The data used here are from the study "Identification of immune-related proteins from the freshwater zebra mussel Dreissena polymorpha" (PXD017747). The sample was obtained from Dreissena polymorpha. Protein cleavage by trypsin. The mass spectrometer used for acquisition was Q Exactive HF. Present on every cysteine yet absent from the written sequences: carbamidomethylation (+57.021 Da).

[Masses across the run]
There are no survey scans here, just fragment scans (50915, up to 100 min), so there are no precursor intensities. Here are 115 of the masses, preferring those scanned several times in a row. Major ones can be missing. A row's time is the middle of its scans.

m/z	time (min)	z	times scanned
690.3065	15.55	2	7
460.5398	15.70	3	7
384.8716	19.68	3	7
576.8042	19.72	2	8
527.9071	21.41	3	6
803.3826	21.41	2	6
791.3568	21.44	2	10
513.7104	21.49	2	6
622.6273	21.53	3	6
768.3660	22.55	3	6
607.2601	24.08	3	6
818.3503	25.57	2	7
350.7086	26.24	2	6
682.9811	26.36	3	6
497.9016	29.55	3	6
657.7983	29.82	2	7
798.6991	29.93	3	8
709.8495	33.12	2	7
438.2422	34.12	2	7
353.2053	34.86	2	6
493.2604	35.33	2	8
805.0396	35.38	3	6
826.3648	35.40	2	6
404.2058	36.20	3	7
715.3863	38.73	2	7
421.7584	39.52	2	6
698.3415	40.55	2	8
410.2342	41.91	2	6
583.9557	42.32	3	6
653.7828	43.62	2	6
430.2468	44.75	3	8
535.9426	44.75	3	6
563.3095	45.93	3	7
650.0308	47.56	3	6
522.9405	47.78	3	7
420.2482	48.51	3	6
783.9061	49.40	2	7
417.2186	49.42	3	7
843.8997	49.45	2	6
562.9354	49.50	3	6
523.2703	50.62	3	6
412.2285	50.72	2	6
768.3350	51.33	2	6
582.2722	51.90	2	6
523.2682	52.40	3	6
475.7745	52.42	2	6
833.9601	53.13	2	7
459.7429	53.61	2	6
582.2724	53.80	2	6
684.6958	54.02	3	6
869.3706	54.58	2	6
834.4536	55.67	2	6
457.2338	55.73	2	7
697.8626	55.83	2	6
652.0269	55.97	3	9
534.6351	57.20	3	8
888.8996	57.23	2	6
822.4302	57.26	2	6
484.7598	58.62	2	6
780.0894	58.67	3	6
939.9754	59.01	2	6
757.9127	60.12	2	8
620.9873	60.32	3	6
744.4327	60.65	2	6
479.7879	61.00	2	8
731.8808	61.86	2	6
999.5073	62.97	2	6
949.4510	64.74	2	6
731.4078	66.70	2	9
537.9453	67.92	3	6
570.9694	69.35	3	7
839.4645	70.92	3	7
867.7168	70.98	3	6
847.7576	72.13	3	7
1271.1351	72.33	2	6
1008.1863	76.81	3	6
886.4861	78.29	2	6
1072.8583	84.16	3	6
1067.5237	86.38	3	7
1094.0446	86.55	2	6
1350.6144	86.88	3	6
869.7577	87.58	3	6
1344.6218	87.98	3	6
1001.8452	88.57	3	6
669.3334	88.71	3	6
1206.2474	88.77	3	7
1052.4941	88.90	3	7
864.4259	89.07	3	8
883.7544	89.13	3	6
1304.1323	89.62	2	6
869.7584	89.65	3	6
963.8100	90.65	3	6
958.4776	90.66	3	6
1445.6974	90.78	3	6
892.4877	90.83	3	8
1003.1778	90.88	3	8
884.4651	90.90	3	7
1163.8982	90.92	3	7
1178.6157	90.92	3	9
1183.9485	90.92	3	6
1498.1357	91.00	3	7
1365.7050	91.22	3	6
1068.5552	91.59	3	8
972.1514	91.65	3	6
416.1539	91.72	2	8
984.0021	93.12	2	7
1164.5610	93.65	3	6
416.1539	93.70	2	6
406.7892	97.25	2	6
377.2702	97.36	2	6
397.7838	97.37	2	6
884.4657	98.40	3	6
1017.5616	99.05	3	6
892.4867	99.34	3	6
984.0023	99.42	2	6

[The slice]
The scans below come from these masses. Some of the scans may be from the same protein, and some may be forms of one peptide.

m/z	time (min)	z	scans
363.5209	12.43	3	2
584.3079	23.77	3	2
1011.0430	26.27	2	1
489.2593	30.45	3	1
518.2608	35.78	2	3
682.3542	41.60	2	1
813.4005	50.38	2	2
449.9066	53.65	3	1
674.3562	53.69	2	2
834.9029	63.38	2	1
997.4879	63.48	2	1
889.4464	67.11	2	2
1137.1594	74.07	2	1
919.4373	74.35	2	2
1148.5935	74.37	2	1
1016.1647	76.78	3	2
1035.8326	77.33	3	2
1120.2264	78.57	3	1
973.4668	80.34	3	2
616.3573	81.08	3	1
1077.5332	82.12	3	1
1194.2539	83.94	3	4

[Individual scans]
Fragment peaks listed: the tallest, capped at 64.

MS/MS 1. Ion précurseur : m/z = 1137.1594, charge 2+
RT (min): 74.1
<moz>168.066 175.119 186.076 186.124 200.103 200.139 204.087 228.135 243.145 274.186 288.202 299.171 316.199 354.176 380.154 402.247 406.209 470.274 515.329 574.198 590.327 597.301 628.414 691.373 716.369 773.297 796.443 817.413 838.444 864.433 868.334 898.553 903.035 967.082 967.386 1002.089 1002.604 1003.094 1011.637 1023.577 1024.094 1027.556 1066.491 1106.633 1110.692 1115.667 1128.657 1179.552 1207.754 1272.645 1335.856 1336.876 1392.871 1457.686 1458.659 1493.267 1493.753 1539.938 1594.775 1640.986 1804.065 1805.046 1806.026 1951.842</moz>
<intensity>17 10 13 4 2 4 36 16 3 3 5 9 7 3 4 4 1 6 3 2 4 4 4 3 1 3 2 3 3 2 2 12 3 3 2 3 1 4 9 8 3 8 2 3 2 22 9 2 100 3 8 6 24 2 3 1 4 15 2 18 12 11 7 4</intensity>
Peaks accounted for: 175.119 y1, 186.124 GK internal, 200.103 QA internal, 200.139 a2, 228.135 b2, 243.145 AK[Carbamyl] internal, 274.186 y2, 299.171 b3, 402.247 y3, 406.209 AK[Carbamyl]Y internal, 470.274 b4, 515.329 y4, 628.414 y5, 716.369 b6-H2O, 864.433 b7-NH3, 898.553 y8, 1011.637 y9, 1023.577 y18++, 1110.692 y10, 1128.657 prec-NH3++, 1207.754 y11, 1335.856 y12, 1392.871 y13, 1539.938 y14, 1640.986 y15, 1804.065 y16
Peptide candidates:
- VQAK[Carbamyl]YTFGKPVIGNVLLQVR (highly likely)
From: Uncharacterized protein (DPMN_108715, A0A9D4K9F4)

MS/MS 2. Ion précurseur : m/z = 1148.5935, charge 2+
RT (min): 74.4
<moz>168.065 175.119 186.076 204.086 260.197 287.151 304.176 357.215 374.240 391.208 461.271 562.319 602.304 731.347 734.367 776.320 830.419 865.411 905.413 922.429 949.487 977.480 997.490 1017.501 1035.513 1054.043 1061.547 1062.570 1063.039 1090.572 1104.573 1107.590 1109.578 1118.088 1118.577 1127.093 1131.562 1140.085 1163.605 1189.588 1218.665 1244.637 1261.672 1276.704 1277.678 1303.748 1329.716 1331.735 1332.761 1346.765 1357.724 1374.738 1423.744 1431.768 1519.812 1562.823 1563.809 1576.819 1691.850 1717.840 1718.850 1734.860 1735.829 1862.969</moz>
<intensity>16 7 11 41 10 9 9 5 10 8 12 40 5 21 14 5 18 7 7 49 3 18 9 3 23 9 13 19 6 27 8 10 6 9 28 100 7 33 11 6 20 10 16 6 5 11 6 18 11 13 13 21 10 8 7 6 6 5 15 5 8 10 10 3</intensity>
Peaks accounted for: 260.197 y2, 287.151 b2-NH3, 304.176 b2, 357.215 y3-NH3, 374.240 y3, 391.208 b3, 461.271 y4, 562.319 y5, 602.304 b5, 731.347 b6, 734.367 y7, 830.419 b7, 865.411 y8, 922.429 y9, 949.487 a8, 977.480 b8, 1017.501 y10-H2O, 1035.513 y10, 1062.570 a9, 1090.572 b9, 1140.085 prec-NH3++, 1189.588 y11-NH3, 1244.637 b10-NH3, 1261.672 b10, 1357.724 b11-NH3, 1431.768 b12, 1562.823 b13, 1717.840 b15-NH3, 1718.850 b15-NH3 isotope, 1734.860 b15
Peptide candidates:
- FRSPNEVFLK[Carbamyl]IGMGDTSNLK (highly likely)
From: Uncharacterized protein (DPMN_108715, A0A9D4K9F4)

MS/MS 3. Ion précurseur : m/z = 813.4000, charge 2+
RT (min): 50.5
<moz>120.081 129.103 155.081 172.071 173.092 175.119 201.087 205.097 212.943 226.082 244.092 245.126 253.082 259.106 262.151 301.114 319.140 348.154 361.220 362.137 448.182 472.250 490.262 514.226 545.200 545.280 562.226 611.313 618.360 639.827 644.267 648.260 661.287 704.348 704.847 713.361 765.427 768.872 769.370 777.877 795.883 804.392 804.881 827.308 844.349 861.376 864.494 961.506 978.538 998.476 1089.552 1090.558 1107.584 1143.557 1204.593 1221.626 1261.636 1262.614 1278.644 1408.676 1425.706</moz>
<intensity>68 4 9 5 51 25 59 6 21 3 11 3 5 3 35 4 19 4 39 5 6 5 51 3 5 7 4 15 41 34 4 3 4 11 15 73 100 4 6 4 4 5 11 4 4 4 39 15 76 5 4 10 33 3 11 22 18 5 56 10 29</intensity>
Peaks accounted for: 120.081 immonium F, 172.071 GN internal, 173.092 a2, 175.119 y1, 201.087 b2, 205.097 FG internal, 226.082 NE-H2O internal, 244.092 NE internal, 245.126 y2-NH3, 262.151 y2, 301.114 GNE internal, 319.140 FGN internal, 348.154 b3, 361.220 y3, 448.182 EFGN internal, 472.250 y4-H2O, 490.262 y4, 611.313 y10++, 618.360 y5, 639.827 y11++, 648.260 b6, 704.348 y12-H2O++, 704.847 y12-NH3++, 713.361 y12++, 765.427 y6, 768.872 y13-H2O++, 769.370 y13-NH3++, 777.877 y13++, 804.392 prec-H2O++, 804.881 prec-NH3++, 844.349 b8-NH3, 861.376 b8, 864.494 y7, 961.506 y8-NH3, 978.538 y8, 1090.558 y9-NH3, 1107.584 y9, 1204.593 y10-NH3, 1221.626 y10, 1278.644 y11, 1408.676 y12-NH3, 1425.706 y12
Peptide candidates:
- AEFGNENVFKEVSR (almost certain)
From: Uncharacterized protein (DPMN_108715, A0A9D4K9F4)

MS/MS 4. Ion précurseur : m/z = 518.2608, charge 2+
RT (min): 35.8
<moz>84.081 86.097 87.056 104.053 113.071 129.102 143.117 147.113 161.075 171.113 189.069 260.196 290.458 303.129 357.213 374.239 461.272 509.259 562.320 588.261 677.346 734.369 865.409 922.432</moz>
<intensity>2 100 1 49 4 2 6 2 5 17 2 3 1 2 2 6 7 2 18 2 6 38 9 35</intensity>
Against scan 2, this peptide measures about 1260.67 Da lighter. Recurring here: scan 2's y2, y3, y4, y5, y7, y8 and y9.
Peaks accounted for: 84.081 immonium K-NH3, 86.097 immonium L/I, 87.056 immonium N, 104.053 immonium M, 129.102 y1-H2O, 143.117 a2, 147.113 y1, 161.075 GM-CO internal, 171.113 b2, 189.069 GM internal, 260.196 y2, 303.129 TSN internal, 357.213 y3-NH3, 374.239 y3, 461.272 y4, 509.259 prec-H2O++, 562.320 y5, 677.346 y6, 734.369 y7, 865.409 y8, 922.432 y9
Peptide candidates:
- IGMGDTSNLK (almost certain)
From: Uncharacterized protein (DPMN_108715, A0A9D4K9F4)

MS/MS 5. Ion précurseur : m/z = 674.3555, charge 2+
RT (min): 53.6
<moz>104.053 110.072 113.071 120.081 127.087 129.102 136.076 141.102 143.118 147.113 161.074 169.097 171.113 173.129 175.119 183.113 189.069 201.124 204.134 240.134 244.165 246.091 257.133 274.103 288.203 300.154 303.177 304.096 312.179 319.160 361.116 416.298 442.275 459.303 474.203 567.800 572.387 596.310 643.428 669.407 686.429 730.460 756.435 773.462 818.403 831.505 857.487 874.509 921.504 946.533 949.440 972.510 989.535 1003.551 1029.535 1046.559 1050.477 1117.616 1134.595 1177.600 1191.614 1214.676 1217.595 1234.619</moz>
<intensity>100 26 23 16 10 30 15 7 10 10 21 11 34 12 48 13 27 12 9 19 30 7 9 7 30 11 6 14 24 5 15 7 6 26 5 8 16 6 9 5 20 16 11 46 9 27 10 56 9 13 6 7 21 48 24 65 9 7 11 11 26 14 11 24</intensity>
Against scan 4, the neutral mass is about 312.19 Da heavier. The peaks in common include scan 4's b2. Shifted by that mass: scan 4's y1 to 459.303 (y3 here), y2 to 572.387 (y4 here), y3 to 686.429 (y5 here), y4 to 773.462 (y6 here), y5 to 874.509 (y7 here).
Peaks accounted for: 104.053 immonium M, 143.118 a2, 161.074 GM-CO internal, 171.113 b2, 175.119 y1, 189.069 GM internal, 246.091 GMG internal, 274.103 GDT internal, 288.203 y2, 304.096 MGD internal, 361.116 GMGD internal, 442.275 y3-NH3, 459.303 y3, 474.203 b5, 572.387 y4, 669.407 y5-NH3, 686.429 y5, 756.435 y6-NH3, 773.462 y6, 857.487 y7-NH3, 874.509 y7, 972.510 y8-NH3, 989.535 y8, 1029.535 y9-NH3, 1046.559 y9, 1177.600 y10, 1217.595 y11-NH3, 1234.619 y11
Peptide candidates:
- IGMGDTSNLK[Carbamyl]IR (highly likely)
From: Uncharacterized protein (DPMN_108715, A0A9D4K9F4)

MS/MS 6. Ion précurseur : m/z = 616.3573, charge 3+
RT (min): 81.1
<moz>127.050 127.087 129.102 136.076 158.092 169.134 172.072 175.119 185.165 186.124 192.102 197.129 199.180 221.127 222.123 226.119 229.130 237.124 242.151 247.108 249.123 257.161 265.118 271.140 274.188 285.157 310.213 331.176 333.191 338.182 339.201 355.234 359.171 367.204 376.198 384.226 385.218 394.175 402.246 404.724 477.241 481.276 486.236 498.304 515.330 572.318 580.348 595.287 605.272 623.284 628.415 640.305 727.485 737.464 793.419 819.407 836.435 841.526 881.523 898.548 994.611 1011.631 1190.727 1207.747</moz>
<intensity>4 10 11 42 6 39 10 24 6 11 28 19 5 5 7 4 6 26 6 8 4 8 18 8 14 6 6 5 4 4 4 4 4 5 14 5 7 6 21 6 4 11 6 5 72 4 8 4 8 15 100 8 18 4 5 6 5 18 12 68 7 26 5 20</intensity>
Relative to scan 1, the neutral mass is about 426.25 Da lighter. Recurring here: that scan's y1, y2, y3, y4, y5, y8, y9 and y11.
Peaks accounted for: 136.076 immonium Y, 158.092 y1-NH3, 169.134 PV-CO internal, 172.072 GN internal, 175.119 y1, 197.129 PV internal, 221.127 TF-CO internal, 229.130 GK[Carbamyl] internal, 237.124 a2, 242.151 LQ internal, 247.108 b2-H2O, 249.123 TF internal, 257.161 y2-NH3, 265.118 b2, 271.140 GNV internal, 274.188 y2, 285.157 IGN internal, 310.213 PVI internal, 355.234 LLQ internal, 376.198 FGK[Carbamyl] internal, 384.226 VIGN internal, 385.218 y3-NH3, 394.175 b3-H2O, 402.246 y3, 481.276 PVIGN internal, 498.304 y4-NH3, 515.330 y4, 580.348 PVIGNV internal, 623.284 b5-NH3, 628.415 y5, 640.305 b5, 727.485 y6, 819.407 b7-NH3, 836.435 b7, 841.526 y7, 881.523 y8-NH3, 898.548 y8, 994.611 y9-NH3, 1011.631 y9, 1190.727 y11-NH3, 1207.747 y11
Peptide candidates:
- YTFGK[Carbamyl]PVIGNVLLQVR (highly likely)
From: Uncharacterized protein (DPMN_108715, A0A9D4K9F4)

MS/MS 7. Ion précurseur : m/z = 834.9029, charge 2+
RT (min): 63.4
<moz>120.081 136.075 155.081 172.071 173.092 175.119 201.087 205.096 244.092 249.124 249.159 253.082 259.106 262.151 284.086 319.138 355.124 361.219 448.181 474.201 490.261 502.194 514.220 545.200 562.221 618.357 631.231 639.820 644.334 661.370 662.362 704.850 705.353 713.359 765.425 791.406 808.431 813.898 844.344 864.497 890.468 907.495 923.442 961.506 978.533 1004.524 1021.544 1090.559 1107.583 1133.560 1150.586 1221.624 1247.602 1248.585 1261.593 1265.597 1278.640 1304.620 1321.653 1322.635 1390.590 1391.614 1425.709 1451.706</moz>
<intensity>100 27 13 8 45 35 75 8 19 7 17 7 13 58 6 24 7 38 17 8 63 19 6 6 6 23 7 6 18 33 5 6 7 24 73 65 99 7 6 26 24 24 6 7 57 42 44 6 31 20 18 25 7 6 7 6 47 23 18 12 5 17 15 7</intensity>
Compared with scan 3, the neutral mass is about 43.01 Da heavier. Recurring here: that scan's y7, y8, y9, y10, y11, y11++, y12 and y12++. Shifted by that mass: that scan's b2 to 244.092.
Peaks accounted for: 120.081 immonium F, 172.071 GN internal, 175.119 y1, 205.096 FG internal, 244.092 b2, 262.151 y2, 319.138 FGN internal, 361.219 y3, 448.181 b4, 490.261 y4, 545.200 b5-NH3, 562.221 b5, 618.357 y5, 639.820 y11++, 704.850 y12-NH3++, 705.353 y12-NH3++ isotope, 713.359 y12++, 765.425 y6, 864.497 y7, 961.506 y8-NH3, 978.533 y8, 1090.559 y9-NH3, 1107.583 y9, 1221.624 y10, 1278.640 y11, 1425.709 y12
Peptide candidates:
- [Carbamyl]-AEFGNENVFKEVSR (highly likely)
From: Uncharacterized protein (DPMN_108715, A0A9D4K9F4)

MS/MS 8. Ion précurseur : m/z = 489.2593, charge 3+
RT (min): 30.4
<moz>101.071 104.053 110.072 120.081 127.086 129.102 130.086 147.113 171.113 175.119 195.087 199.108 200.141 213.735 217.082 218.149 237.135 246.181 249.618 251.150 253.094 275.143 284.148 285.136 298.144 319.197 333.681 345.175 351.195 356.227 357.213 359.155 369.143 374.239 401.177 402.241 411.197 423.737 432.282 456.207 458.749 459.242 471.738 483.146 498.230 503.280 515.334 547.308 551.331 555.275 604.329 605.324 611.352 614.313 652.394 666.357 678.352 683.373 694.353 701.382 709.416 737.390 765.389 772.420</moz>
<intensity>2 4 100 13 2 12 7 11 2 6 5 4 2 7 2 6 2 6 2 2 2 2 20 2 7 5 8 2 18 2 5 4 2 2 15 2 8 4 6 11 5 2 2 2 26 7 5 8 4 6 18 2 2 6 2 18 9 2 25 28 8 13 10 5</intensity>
Peaks accounted for: 101.071 immonium Q, 129.102 y1-H2O, 130.086 y1-NH3, 147.113 y1, 217.082 a2, 246.181 y2, 249.618 b4++, 298.144 b5++, 351.195 y6++, 356.227 y3-H2O, 357.213 y3-NH3, 359.155 TEQ internal, 374.239 y3, 401.177 b3, 456.207 PTEQ internal, 498.230 b4, 503.280 y4, 555.275 PTEQV internal, 604.329 y5, 611.352 y11++, 666.357 a6, 683.373 y6-H2O, 694.353 b6, 701.382 y6, 737.390 a7, 765.389 b7, 772.420 y7
Peptide candidates:
- DERPPVAPTEQVK (almost certain)
From: Uncharacterized protein (DPMN_108715, A0A9D4K9F4)

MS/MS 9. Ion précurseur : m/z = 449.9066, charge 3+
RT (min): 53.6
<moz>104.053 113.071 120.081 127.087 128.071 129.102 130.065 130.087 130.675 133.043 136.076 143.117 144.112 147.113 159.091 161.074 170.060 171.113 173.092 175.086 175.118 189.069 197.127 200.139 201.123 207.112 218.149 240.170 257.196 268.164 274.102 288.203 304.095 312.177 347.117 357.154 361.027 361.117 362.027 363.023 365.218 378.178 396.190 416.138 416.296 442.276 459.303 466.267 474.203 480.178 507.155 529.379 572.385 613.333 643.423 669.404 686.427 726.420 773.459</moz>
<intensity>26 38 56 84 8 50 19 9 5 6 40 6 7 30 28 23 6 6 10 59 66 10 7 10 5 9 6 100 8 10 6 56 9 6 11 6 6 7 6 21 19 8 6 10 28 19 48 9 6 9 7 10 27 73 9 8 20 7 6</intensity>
Same neutral mass as scan 5, in a different charge state and at about the same time. Shared peaks include scan 5's b2, b5, y1, y2, y3, y4, y5 and y6.
Peaks accounted for: 104.053 immonium M, 143.117 a2, 171.113 b2, 175.118 y1, 274.102 GDT internal, 288.203 y2, 304.095 MGD internal, 361.117 GMGD internal, 442.276 y3-NH3, 459.303 y3, 474.203 b5, 572.385 y4, 669.404 y5-NH3, 686.427 y5, 773.459 y6
Peptide candidates:
- IGMGDTSNLK[Carbamyl]IR (highly likely)
From: Uncharacterized protein (DPMN_108715, A0A9D4K9F4)

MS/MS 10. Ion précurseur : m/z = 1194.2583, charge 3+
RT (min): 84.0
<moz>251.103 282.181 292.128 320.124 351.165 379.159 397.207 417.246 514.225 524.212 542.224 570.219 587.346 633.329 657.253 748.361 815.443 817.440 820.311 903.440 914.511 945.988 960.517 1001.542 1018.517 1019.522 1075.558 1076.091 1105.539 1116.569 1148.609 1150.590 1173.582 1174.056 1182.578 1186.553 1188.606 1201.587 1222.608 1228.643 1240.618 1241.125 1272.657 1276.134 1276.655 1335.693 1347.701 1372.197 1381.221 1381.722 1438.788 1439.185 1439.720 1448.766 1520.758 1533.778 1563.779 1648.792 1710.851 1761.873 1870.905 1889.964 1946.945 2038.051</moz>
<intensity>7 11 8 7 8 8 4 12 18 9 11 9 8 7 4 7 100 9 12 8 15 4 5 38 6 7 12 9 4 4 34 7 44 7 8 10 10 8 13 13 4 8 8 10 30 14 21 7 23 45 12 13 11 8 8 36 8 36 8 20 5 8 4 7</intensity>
Peaks accounted for: 251.103 b2, 282.181 PIA internal, 292.128 SGF internal, 320.124 b3-H2O, 379.159 SSGF internal, 397.207 DPIA internal, 417.246 y3, 514.225 a5, 524.212 b5-H2O, 542.224 b5, 587.346 y5, 815.443 y7, 820.311 b7, 914.511 y8, 1001.542 y9, 1148.609 y10, 1182.578 y21-NH3++, 1240.618 y22++, 1241.125 y22++ isotope, 1276.134 y23++, 1276.655 y11, 1347.701 y12, 1372.197 y25-H2O++, 1381.221 y25++, 1381.722 y25++ isotope, 1533.778 y14, 1648.792 y15, 1761.873 y16, 1889.964 y17
Peptide candidates:
- YSSGFYDPIAVQSEFKIDGEAQFSVPMAVIER (highly likely)
From: Uncharacterized protein (DPMN_108715, A0A9D4K9F4)

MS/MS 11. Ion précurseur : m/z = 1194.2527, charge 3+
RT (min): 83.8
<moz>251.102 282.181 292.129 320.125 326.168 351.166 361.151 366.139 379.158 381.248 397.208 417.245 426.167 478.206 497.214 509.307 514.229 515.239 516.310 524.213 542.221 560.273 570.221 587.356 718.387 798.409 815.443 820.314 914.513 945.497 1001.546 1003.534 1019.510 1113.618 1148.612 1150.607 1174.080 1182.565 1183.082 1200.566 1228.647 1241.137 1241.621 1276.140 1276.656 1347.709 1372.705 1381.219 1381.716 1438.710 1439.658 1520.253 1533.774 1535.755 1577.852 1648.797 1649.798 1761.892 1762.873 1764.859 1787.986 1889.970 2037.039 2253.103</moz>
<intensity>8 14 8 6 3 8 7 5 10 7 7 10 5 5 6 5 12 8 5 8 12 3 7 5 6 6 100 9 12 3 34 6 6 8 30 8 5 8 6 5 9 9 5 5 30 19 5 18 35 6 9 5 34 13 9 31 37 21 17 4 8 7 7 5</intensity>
The same precursor as scan 10 and at about the same time. Recurring here: that scan's y11, y12, y14, y15, y16, y17, y23++ and y25++.
Peaks accounted for: 251.102 b2, 282.181 PIA internal, 292.129 SGF internal, 320.125 b3-H2O, 326.168 DPI internal, 379.158 SSGF internal, 381.248 PIAV internal, 397.208 DPIA internal, 417.245 y3, 426.167 FYD internal, 509.307 PIAVQ internal, 514.229 a5, 516.310 y4, 524.213 b5-H2O, 542.221 b5, 587.356 y5, 718.387 y6, 798.409 y7-NH3, 815.443 y7, 820.314 b7, 914.513 y8, 945.497 y17++, 1001.546 y9, 1148.612 y10, 1182.565 b11-H2O, 1200.566 b11, 1276.140 y23++, 1276.656 y11, 1347.709 y12, 1372.705 y25-NH3++, 1381.219 y25++, 1381.716 y25++ isotope, 1438.710 y26++, 1520.253 y27++, 1533.774 y14, 1648.797 y15, 1649.798 y15 isotope, 1761.892 y16, 1889.970 y17, 2037.039 y18, 2253.103 y20
Peptide candidates:
- YSSGFYDPIAVQSEFKIDGEAQFSVPMAVIER (almost certain)
From: Uncharacterized protein (DPMN_108715, A0A9D4K9F4)

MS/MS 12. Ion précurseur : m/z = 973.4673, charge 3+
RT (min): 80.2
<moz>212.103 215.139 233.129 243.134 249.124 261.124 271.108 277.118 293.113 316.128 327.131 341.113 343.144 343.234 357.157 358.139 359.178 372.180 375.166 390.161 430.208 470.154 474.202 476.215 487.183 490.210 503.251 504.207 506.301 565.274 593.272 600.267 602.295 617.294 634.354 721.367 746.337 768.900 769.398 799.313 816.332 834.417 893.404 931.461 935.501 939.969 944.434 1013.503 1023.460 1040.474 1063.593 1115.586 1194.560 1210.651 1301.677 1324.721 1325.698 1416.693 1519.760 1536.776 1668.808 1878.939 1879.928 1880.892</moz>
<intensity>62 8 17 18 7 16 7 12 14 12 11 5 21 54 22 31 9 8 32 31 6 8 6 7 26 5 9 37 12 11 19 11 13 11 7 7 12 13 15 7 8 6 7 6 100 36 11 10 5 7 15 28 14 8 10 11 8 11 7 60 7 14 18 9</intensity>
Peaks accounted for: 212.103 b2, 215.139 EI-CO internal, 233.129 PY-CO internal, 243.134 EI internal, 249.124 EF-CO internal, 261.124 PY internal, 277.118 EF internal, 293.113 YE internal, 327.131 PDN internal, 343.144 PNM internal, 343.234 y3, 357.157 b3-H2O, 358.139 b3-NH3, 375.166 b3, 430.208 PGFGA internal, 474.202 PDNF internal, 476.215 a4, 487.183 b4-NH3, 490.210 FPNM internal, 503.251 PYEI internal, 504.207 b4, 506.301 y4, 593.272 PGFGAY internal, 600.267 b5-NH3, 602.295 PDNFK internal, 617.294 b5, 634.354 y6, 746.337 b6, 768.900 y14++, 769.398 y14++ isotope, 834.417 y15++, 893.404 b7, 931.461 y17-NH3++, 935.501 y9, 939.969 y17++, 1013.503 y18++, 1023.460 b8-NH3, 1040.474 b8, 1063.593 y10, 1210.651 y11, 1324.721 y12, 1519.760 y14-NH3, 1536.776 y14, 1878.939 y17, 1879.928 y17 isotope
Peptide candidates:
- NPYEIEFFPNMPDNFKPGFGAYPVK (almost certain)
From: Uncharacterized protein (DPMN_108715, A0A9D4K9F4)

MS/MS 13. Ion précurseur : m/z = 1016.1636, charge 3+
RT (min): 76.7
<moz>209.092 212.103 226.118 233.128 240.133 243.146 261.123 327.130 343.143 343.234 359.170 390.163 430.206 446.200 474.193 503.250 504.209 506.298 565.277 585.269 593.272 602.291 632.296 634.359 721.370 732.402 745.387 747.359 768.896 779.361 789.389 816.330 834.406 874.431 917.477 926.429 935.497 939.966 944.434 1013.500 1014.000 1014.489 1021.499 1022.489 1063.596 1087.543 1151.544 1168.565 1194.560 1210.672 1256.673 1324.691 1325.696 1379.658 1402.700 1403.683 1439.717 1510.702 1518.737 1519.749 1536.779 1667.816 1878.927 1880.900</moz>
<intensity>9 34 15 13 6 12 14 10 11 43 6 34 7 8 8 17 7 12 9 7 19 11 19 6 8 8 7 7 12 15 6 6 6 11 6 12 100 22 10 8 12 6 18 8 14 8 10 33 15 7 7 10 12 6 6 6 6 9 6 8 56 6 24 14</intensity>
Against scan 12, the neutral mass is about 128.09 Da heavier. Shared peaks include scan 12's y10, y11, y14, y14++, y15++, y17, y17++ and y18++. Shifted by that mass: scan 12's b4 to 632.296 (b5 here), b5 to 745.387 (b6 here), b6 to 874.431 (b7 here), b7 to 1021.499 (b8 here), b8 to 1168.565 (b9 here).
Peaks accounted for: 212.103 NP internal, 226.118 b2-NH3, 233.128 PY-CO internal, 243.146 b2, 261.123 PY internal, 327.130 PDN internal, 343.143 PNM internal, 343.234 y3, 359.170 FPN internal, 390.163 PYE internal, 430.206 PGFGA internal, 503.250 PYEI internal, 504.209 NPYE internal, 506.298 y4, 593.272 PGFGAY internal, 602.291 PDNFK internal, 632.296 b5, 634.359 y6, 745.387 b6, 768.896 y14++, 779.361 PYEIEF internal, 834.406 y15++, 874.431 b7, 935.497 y9, 939.966 y17++, 1013.500 y18++, 1014.000 y18++ isotope, 1021.499 b8, 1063.596 y10, 1151.544 y20++, 1168.565 b9, 1210.672 y11, 1324.691 y12, 1325.696 y12 isotope, 1379.658 b11, 1402.700 y24++, 1439.717 y13, 1510.702 b12, 1519.749 y14-NH3, 1536.779 y14, 1667.816 y15, 1878.927 y17
Peptide candidates:
- KNPYEIEFFPNMPDNFKPGFGAYPVK (almost certain)
From: Uncharacterized protein (DPMN_108715, A0A9D4K9F4)

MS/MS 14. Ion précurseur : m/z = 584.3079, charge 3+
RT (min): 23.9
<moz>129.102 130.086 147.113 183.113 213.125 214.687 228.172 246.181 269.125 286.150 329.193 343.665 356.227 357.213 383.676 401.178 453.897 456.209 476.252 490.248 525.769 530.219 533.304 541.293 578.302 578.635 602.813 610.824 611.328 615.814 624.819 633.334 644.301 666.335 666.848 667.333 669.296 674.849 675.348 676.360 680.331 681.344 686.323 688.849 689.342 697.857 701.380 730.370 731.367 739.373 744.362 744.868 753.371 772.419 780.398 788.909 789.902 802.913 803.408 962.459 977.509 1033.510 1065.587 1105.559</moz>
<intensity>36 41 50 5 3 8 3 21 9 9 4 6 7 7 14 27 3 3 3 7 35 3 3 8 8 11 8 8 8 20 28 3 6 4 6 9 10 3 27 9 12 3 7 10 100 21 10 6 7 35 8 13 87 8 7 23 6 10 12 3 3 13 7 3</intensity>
Against scan 8, this peptide measures about 285.15 Da heavier. The peaks in common include scan 8's y1, y2, y6 and y7. Shifted by that mass: that scan's b3 to 686.323 (b5 here).
Peaks accounted for: 129.102 y1-H2O, 130.086 y1-NH3, 147.113 y1, 228.172 y2-H2O, 246.181 y2, 269.125 b2-NH3, 286.150 b2, 343.665 b5++, 356.227 y3-H2O, 357.213 y3-NH3, 383.676 b6-NH3++, 401.178 b3, 456.209 PTEQ internal, 490.248 b8++, 525.769 b9++, 530.219 b4, 533.304 y10++, 541.293 y14+++, 578.302 prec-H2O+++, 578.635 prec-NH3+++, 615.814 b11-H2O++, 624.819 b11++, 669.296 b5-NH3, 680.331 b12-H2O++, 686.323 b5, 689.342 b12++, 701.380 y6, 744.362 b13-H2O++, 744.868 b13-H2O++ isotope, 753.371 b13++, 772.419 y7, 802.913 b14++, 803.408 b14++ isotope, 962.459 b8-NH3, 1033.510 b9-NH3, 1065.587 y10
Peptide candidates:
- ERDERPPVAPTEQVK (almost certain)
From: Uncharacterized protein (DPMN_108715, A0A9D4K9F4)

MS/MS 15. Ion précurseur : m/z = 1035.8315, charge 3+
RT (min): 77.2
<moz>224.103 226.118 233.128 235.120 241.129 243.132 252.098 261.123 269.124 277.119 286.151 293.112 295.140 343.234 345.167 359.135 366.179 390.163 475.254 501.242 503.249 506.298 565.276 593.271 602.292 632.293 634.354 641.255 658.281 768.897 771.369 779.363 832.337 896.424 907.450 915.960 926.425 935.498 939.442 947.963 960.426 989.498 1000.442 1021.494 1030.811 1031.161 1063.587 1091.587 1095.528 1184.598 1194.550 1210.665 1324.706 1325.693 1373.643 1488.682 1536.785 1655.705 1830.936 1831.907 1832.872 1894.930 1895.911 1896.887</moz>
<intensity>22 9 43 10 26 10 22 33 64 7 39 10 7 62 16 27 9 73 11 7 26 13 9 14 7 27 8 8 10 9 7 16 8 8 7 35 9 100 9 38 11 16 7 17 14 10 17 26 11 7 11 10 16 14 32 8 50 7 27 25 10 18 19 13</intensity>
Peaks accounted for: 233.128 PY-CO internal, 243.132 EI internal, 261.123 PY internal, 269.124 b2-NH3, 277.119 EF internal, 286.151 b2, 293.112 YE internal, 343.234 y3, 366.179 b3-NH3, 390.163 PYE internal, 503.249 PYEI internal, 506.298 y4, 593.271 PGFGAY internal, 602.292 PDNFK internal, 632.293 PYEIE internal, 634.354 y6, 658.281 b5-NH3, 768.897 y14++, 771.369 b6-NH3, 779.363 PYEIEF internal, 915.960 y17-CH4SO++, 935.498 y9, 939.442 y17-NH3++, 947.963 y17++, 989.498 y18-CH4SO++, 1021.494 y18++, 1063.587 y10, 1194.550 b9-NH3, 1210.665 y11, 1324.706 y12, 1536.785 y14, 1894.930 y17
Peptide candidates:
- K[Carbamyl]NPYEIEFFPNM[Oxidation]PDNFKPGFGAYPVK (less likely)
From: Uncharacterized protein (DPMN_108715, A0A9D4K9F4), if the peptide is right

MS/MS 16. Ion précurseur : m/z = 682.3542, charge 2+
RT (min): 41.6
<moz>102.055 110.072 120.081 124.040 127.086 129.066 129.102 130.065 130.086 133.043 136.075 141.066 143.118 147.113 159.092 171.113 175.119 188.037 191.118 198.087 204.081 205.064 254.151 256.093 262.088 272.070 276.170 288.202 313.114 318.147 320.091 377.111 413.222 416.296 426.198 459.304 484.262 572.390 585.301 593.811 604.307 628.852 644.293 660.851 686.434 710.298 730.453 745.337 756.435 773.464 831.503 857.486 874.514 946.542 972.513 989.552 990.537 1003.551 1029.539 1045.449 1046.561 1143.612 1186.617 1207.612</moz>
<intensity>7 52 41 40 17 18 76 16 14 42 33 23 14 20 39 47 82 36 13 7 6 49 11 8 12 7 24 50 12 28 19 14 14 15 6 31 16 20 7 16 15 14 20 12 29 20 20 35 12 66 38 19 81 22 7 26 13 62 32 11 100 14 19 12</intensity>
Relative to scan 9, the neutral mass is about 16.00 Da heavier. Shared peaks include that scan's b2, y1, y2, y3, y4, y5 and y6.
Peaks accounted for: 143.118 a2, 171.113 b2, 175.119 y1, 254.151 b3-CH4SO, 262.088 GM[Oxidation]G internal, 288.202 y2, 318.147 b3, 320.091 M[Oxidation]GD internal, 377.111 GM[Oxidation]GD internal, 426.198 b5-CH4SO, 459.304 y3, 572.390 y4, 686.434 y5, 756.435 y6-NH3, 773.464 y6, 857.486 y7-NH3, 874.514 y7, 972.513 y8-NH3, 989.552 y8, 1029.539 y9-NH3, 1046.561 y9, 1186.617 y11-CH4SO
Peptide candidates:
- IGM[Oxidation]GDTSNLK[Carbamyl]IR (highly likely)
From: Uncharacterized protein (DPMN_108715, A0A9D4K9F4)

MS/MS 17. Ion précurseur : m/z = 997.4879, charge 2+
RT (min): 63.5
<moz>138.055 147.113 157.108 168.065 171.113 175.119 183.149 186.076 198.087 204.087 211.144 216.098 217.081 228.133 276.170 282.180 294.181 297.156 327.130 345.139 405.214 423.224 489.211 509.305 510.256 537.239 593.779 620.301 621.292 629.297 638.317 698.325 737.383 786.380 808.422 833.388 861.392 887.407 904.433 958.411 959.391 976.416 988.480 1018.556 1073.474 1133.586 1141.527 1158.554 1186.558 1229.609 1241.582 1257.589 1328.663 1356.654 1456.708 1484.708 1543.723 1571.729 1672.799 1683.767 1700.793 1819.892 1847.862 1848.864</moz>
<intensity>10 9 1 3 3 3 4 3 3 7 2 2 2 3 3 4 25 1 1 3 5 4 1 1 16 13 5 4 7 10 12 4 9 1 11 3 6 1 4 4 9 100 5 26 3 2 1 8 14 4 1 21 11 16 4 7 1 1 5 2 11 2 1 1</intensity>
Peaks accounted for: 147.113 y1, 171.113 AV internal, 183.149 PI-CO internal, 198.087 QS-H2O internal, 211.144 PI internal, 216.098 QS internal, 217.081 SE internal, 228.133 VQ internal, 276.170 y2-H2O, 282.180 PIA internal, 294.181 y2, 327.130 QSE-H2O internal, 345.139 QSE internal, 405.214 y3-H2O, 423.224 y3, 509.305 PIAVQ internal, 510.256 y4, 537.239 b9++, 593.779 b10++, 620.301 y5-H2O, 621.292 y5-NH3, 629.297 b11++, 638.317 y5, 698.325 b6, 737.383 y6, 786.380 b14++, 808.422 y7, 861.392 b7, 958.411 b8-H2O, 959.391 b8-NH3, 976.416 b8, 988.480 prec-H2O++, 1018.556 y9, 1073.474 b9, 1133.586 y10, 1158.554 a10, 1186.558 b10, 1257.589 b11, 1328.663 a12, 1356.654 b12, 1484.708 b13, 1672.799 a15, 1683.767 b15-NH3, 1700.793 b15, 1847.862 b16, 1848.864 b16 isotope
Peptide candidates:
- RYSSGFYDPIAVQSEFK (almost certain)
From: Uncharacterized protein (DPMN_108715, A0A9D4K9F4)

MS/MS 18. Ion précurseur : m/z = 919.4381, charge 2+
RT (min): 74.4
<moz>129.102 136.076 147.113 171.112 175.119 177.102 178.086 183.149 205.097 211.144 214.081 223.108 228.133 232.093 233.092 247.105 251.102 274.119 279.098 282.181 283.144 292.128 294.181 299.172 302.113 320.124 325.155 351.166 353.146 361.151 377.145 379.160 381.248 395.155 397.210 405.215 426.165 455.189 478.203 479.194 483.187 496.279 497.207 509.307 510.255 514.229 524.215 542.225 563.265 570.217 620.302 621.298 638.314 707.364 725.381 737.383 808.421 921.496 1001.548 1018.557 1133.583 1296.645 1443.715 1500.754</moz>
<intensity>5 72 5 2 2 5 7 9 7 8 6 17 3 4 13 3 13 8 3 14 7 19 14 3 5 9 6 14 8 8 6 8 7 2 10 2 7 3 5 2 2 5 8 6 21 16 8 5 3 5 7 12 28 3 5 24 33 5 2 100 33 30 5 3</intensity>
Against scan 17, this peptide measures about 156.10 Da lighter. Shared peaks include scan 17's y1, y2, y4, y5, y6, y7, y9 and y10. Shifted by that mass: that scan's b6 to 542.225 (b5 here).
Peaks accounted for: 129.102 y1-H2O, 136.076 immonium Y, 147.113 y1, 171.112 AV internal, 177.102 GF-CO internal, 183.149 PI-CO internal, 205.097 GF internal, 211.144 PI internal, 214.081 SSG-H2O internal, 223.108 a2, 228.133 VQ internal, 232.093 SSG internal, 233.092 b2-H2O, 251.102 b2, 274.119 SGF-H2O internal, 279.098 YD internal, 282.181 PIA internal, 292.128 SGF internal, 294.181 y2, 299.172 AVQ internal, 320.124 b3-H2O, 377.145 b4-H2O, 379.160 SSGF internal, 381.248 PIAV internal, 395.155 b4, 397.210 DPIA internal, 405.215 y3-H2O, 426.165 FYD internal, 455.189 SGFY internal, 483.187 GFYD internal, 509.307 PIAVQ internal, 510.255 y4, 514.229 a5, 524.215 b5-H2O, 542.225 b5, 620.302 y5-H2O, 638.314 y5, 737.383 y6, 808.421 y7, 921.496 y8, 1018.557 y9, 1133.583 y10, 1296.645 y11, 1443.715 y12
Peptide candidates:
- YSSGFYDPIAVQSEFK (almost certain)
From: Uncharacterized protein (DPMN_108715, A0A9D4K9F4)

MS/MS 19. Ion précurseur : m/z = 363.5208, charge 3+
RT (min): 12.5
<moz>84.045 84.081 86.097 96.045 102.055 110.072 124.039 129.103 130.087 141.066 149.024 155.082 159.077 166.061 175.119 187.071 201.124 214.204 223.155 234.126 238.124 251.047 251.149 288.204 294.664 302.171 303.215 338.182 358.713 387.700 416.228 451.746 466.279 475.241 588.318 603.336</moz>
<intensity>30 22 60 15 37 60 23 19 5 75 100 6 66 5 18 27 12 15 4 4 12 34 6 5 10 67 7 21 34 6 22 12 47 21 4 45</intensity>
Peaks accounted for: 84.045 immonium E-H2O, 84.081 immonium K-NH3, 86.097 immonium L/I, 102.055 immonium E, 110.072 immonium H, 129.103 y1-H2O, 130.087 y1-NH3, 159.077 a2, 187.071 b2, 223.155 IH-CO internal, 251.149 IH internal, 302.171 y4++, 303.215 y2, 358.713 y5++, 416.228 y6++, 451.746 y7++, 466.279 y3, 603.336 y4
Peptide candidates:
- GEADIHYRK (almost certain)
From: Uncharacterized protein (DPMN_108715, A0A9D4K9F4)

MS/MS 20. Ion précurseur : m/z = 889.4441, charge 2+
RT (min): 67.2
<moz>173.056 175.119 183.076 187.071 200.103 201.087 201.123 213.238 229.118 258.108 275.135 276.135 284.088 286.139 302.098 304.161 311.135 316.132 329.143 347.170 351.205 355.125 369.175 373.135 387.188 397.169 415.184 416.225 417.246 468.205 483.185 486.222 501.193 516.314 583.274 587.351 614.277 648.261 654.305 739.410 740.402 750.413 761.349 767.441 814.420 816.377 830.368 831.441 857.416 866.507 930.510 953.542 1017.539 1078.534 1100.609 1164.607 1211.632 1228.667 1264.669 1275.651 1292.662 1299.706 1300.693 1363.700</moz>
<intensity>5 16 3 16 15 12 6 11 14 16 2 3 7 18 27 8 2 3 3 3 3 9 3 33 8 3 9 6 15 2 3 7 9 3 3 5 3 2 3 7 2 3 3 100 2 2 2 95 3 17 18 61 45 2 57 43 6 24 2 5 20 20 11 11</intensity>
Compared with scan 11, the neutral mass is about 1802.86 Da lighter. Recurring here: that scan's y3, y4 and y5.
Peaks accounted for: 173.056 DG internal, 175.119 y1, 183.076 EA-H2O internal, 187.071 GE internal, 200.103 AQ internal, 201.087 EA internal, 201.123 a2, 229.118 b2, 258.108 GEA internal, 276.135 QF internal, 284.088 DGE-H2O internal, 286.139 b3, 302.098 DGE internal, 304.161 y2, 311.135 EAQ-H2O internal, 316.132 PM[Oxidation]A internal, 329.143 EAQ internal, 347.170 AQF internal, 373.135 DGEA internal, 387.188 a4, 397.169 b4-H2O, 415.184 b4, 417.246 y3, 468.205 b5-H2O, 486.222 b5, 516.314 y4, 587.351 y5, 614.277 b6, 761.349 b7, 767.441 y7-CH4SO, 814.420 y7-NH3, 830.368 b8-H2O, 831.441 y7, 866.507 y8-CH4SO, 930.510 y8, 953.542 y9-CH4SO, 1017.539 y9, 1100.609 y10-CH4SO, 1164.607 y10, 1228.667 y11-CH4SO, 1275.651 y11-NH3, 1292.662 y11, 1299.706 y12-CH4SO, 1363.700 y12
Peptide candidates:
- IDGEAQFSVPM[Oxidation]AVIER (almost certain)
From: Uncharacterized protein (DPMN_108715, A0A9D4K9F4)

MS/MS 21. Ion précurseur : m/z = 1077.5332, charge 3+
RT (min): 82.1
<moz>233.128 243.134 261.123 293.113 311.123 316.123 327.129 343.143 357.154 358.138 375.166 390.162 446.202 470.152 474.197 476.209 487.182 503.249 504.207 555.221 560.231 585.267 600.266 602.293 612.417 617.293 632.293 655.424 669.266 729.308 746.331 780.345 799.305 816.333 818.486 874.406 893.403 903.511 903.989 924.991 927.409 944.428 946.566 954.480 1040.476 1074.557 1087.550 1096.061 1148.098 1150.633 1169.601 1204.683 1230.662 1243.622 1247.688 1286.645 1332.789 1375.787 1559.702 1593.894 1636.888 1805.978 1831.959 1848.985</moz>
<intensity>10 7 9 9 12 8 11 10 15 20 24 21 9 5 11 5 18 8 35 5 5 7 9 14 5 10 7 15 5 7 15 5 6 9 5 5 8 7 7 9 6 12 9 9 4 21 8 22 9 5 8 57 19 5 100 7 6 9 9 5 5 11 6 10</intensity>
Compared with scan 12, this peptide measures about 312.20 Da heavier. The peaks in common include that scan's b3, b4, b5, b6, b7 and b8. Moved by the same mass: scan 12's y3 to 655.424 (y5 here), y4 to 818.486 (y6 here), y9 to 1247.688 (y11 here), y10 to 1375.787 (y12 here), y12 to 1636.888 (y14 here).
Peaks accounted for: 233.128 PY-CO internal, 243.134 EI internal, 261.123 PY internal, 293.113 YE internal, 327.129 PDN internal, 343.143 PNM internal, 357.154 b3-H2O, 358.138 b3-NH3, 375.166 b3, 474.197 PDNF internal, 487.182 b4-NH3, 503.249 PYEI internal, 504.207 b4, 555.221 PNMPD internal, 600.266 b5-NH3, 602.293 PDNFK internal, 617.293 b5, 632.293 PYEIE internal, 655.424 y5, 669.266 PNMPDN internal, 729.308 b6-NH3, 746.331 b6, 818.486 y6, 893.403 b7, 924.991 y16++, 1040.476 b8, 1087.550 y19-NH3++, 1096.061 y19++, 1150.633 y10, 1169.601 y20++, 1230.662 y11-NH3, 1247.688 y11, 1375.787 y12, 1636.888 y14, 1831.959 y16-NH3, 1848.985 y16
Peptide candidates:
- NPYEIEFFPNMPDNFKPGFGAYPVK[Carbamyl]IR (highly likely)
From: Uncharacterized protein (DPMN_108715, A0A9D4K9F4)

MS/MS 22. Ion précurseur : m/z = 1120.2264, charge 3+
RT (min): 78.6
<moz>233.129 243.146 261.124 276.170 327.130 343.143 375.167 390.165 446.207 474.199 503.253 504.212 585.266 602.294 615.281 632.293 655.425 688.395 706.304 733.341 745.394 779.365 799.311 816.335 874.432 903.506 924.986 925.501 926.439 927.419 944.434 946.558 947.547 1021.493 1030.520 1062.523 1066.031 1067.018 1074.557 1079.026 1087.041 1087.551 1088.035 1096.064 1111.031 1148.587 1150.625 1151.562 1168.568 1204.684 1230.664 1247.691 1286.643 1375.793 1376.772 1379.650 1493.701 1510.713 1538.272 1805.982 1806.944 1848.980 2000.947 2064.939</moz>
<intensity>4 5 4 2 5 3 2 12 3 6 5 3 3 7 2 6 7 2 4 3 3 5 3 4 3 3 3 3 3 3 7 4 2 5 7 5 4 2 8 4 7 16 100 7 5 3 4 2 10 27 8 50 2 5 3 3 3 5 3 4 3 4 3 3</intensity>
Compared with scan 21, this peptide measures about 128.08 Da heavier. Recurring here: that scan's y5, y10, y11, y12, y16, y16++ and y19++. Shifted by that mass: that scan's b3 to 503.253 (b4 here), b4 to 632.293 (b5 here), b7 to 1021.493 (b8 here), b8 to 1168.568 (b9 here), y6 to 946.558 (y8 here).
Peaks accounted for: 243.146 b2, 327.130 PDN internal, 343.143 PNM internal, 375.167 NPY internal, 390.165 PYE internal, 474.199 PDNF internal, 503.253 b4, 504.212 NPYE internal, 602.294 PDNFK internal, 615.281 b5-NH3, 632.293 b5, 655.425 y5, 688.395 y12++, 745.394 b6, 779.365 PYEIEF internal, 874.432 b7, 924.986 y16++, 946.558 y8, 1021.493 b8, 1087.041 y19-H2O++, 1087.551 y19-NH3++, 1096.064 y19++, 1150.625 y10, 1151.562 b9-NH3, 1168.568 b9, 1230.664 y11-NH3, 1247.691 y11, 1375.793 y12, 1379.650 b11, 1493.701 b12-NH3, 1510.713 b12, 1848.980 y16
Peptide candidates:
- KNPYEIEFFPNMPDNFKPGFGAYPVK[Carbamyl]IR (highly likely)
From: Uncharacterized protein (DPMN_108715, A0A9D4K9F4)

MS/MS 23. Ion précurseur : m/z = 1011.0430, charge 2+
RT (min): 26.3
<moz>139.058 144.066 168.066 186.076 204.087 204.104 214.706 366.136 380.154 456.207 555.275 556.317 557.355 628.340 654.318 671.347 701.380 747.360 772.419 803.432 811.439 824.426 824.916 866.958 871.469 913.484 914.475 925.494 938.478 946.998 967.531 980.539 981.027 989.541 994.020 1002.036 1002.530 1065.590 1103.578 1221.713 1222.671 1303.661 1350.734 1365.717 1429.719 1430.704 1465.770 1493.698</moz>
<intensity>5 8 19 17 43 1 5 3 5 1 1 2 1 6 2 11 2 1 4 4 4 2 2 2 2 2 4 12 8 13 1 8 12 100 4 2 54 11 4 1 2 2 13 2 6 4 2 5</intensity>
Peaks accounted for: 456.207 PTEQ internal, 555.275 PTEQV internal, 556.317 b4, 654.318 b5-NH3, 671.347 b5, 701.380 y6, 772.419 y7, 811.439 y14++, 824.426 b14++, 866.958 y15-H2O++, 938.478 b7-H2O, 1002.036 prec-H2O++, 1002.530 prec-NH3++, 1065.590 y10, 1221.713 y11, 1303.661 b11-NH3, 1350.734 y12, 1465.770 y13
Peptide candidates:
- [Carbamyl]-VKERDERPPVAPTEQVK (about even)
- VK[Carbamyl]ERDERPPVAPTEQVK (about even)
Localization is not certain.
From: Uncharacterized protein (DPMN_108715, A0A9D4K9F4)

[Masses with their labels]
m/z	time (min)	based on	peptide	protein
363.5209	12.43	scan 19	GEADIHYRK	Uncharacterized protein (A0A9D4K9F4)
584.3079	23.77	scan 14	ERDERPPVAPTEQVK	Uncharacterized protein (A0A9D4K9F4)
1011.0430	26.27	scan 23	[Carbamyl]-VKERDERPPVAPTEQVK (site uncertain)	Uncharacterized protein (A0A9D4K9F4)
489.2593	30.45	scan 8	DERPPVAPTEQVK	Uncharacterized protein (A0A9D4K9F4)
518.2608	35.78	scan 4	IGMGDTSNLK	Uncharacterized protein (A0A9D4K9F4)
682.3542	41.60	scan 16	IGM[Oxidation]GDTSNLK[Carbamyl]IR	Uncharacterized protein (A0A9D4K9F4)
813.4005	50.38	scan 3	AEFGNENVFKEVSR	Uncharacterized protein (A0A9D4K9F4)
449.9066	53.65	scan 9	IGMGDTSNLK[Carbamyl]IR	Uncharacterized protein (A0A9D4K9F4)
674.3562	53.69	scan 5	IGMGDTSNLK[Carbamyl]IR	Uncharacterized protein (A0A9D4K9F4)
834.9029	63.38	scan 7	[Carbamyl]-AEFGNENVFKEVSR	Uncharacterized protein (A0A9D4K9F4)
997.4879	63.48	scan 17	RYSSGFYDPIAVQSEFK	Uncharacterized protein (A0A9D4K9F4)
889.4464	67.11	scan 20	IDGEAQFSVPM[Oxidation]AVIER	Uncharacterized protein (A0A9D4K9F4)
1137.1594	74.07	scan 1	VQAK[Carbamyl]YTFGKPVIGNVLLQVR	Uncharacterized protein (A0A9D4K9F4)
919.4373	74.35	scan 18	YSSGFYDPIAVQSEFK	Uncharacterized protein (A0A9D4K9F4)
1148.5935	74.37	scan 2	FRSPNEVFLK[Carbamyl]IGMGDTSNLK	Uncharacterized protein (A0A9D4K9F4)
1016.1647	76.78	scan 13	KNPYEIEFFPNMPDNFKPGFGAYPVK	Uncharacterized protein (A0A9D4K9F4)
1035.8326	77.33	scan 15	K[Carbamyl]NPYEIEFFPNM[Oxidation]PDNFKPGFGAYPVK (only a guess)	Uncharacterized protein (A0A9D4K9F4), if the peptide is right
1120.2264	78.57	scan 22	KNPYEIEFFPNMPDNFKPGFGAYPVK[Carbamyl]IR	Uncharacterized protein (A0A9D4K9F4)
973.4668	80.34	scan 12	NPYEIEFFPNMPDNFKPGFGAYPVK	Uncharacterized protein (A0A9D4K9F4)
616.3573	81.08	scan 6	YTFGK[Carbamyl]PVIGNVLLQVR	Uncharacterized protein (A0A9D4K9F4)
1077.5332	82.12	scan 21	NPYEIEFFPNMPDNFKPGFGAYPVK[Carbamyl]IR	Uncharacterized protein (A0A9D4K9F4)
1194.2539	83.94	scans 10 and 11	YSSGFYDPIAVQSEFKIDGEAQFSVPMAVIER	Uncharacterized protein (A0A9D4K9F4)

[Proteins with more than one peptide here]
- Scans 1, 2, 3, 4, 5, 6, 7, 8, 9, 10, 11, 12, 13, 14, 16, 17, 18, 19, 20, 21, 22 and 23: 18 peptides of Uncharacterized protein (DPMN_108715, A0A9D4K9F4). These scans cover residues 289-308, 310-342, 369-421 and 490-525 of its 1146 residues. Scan 15 may belong here too.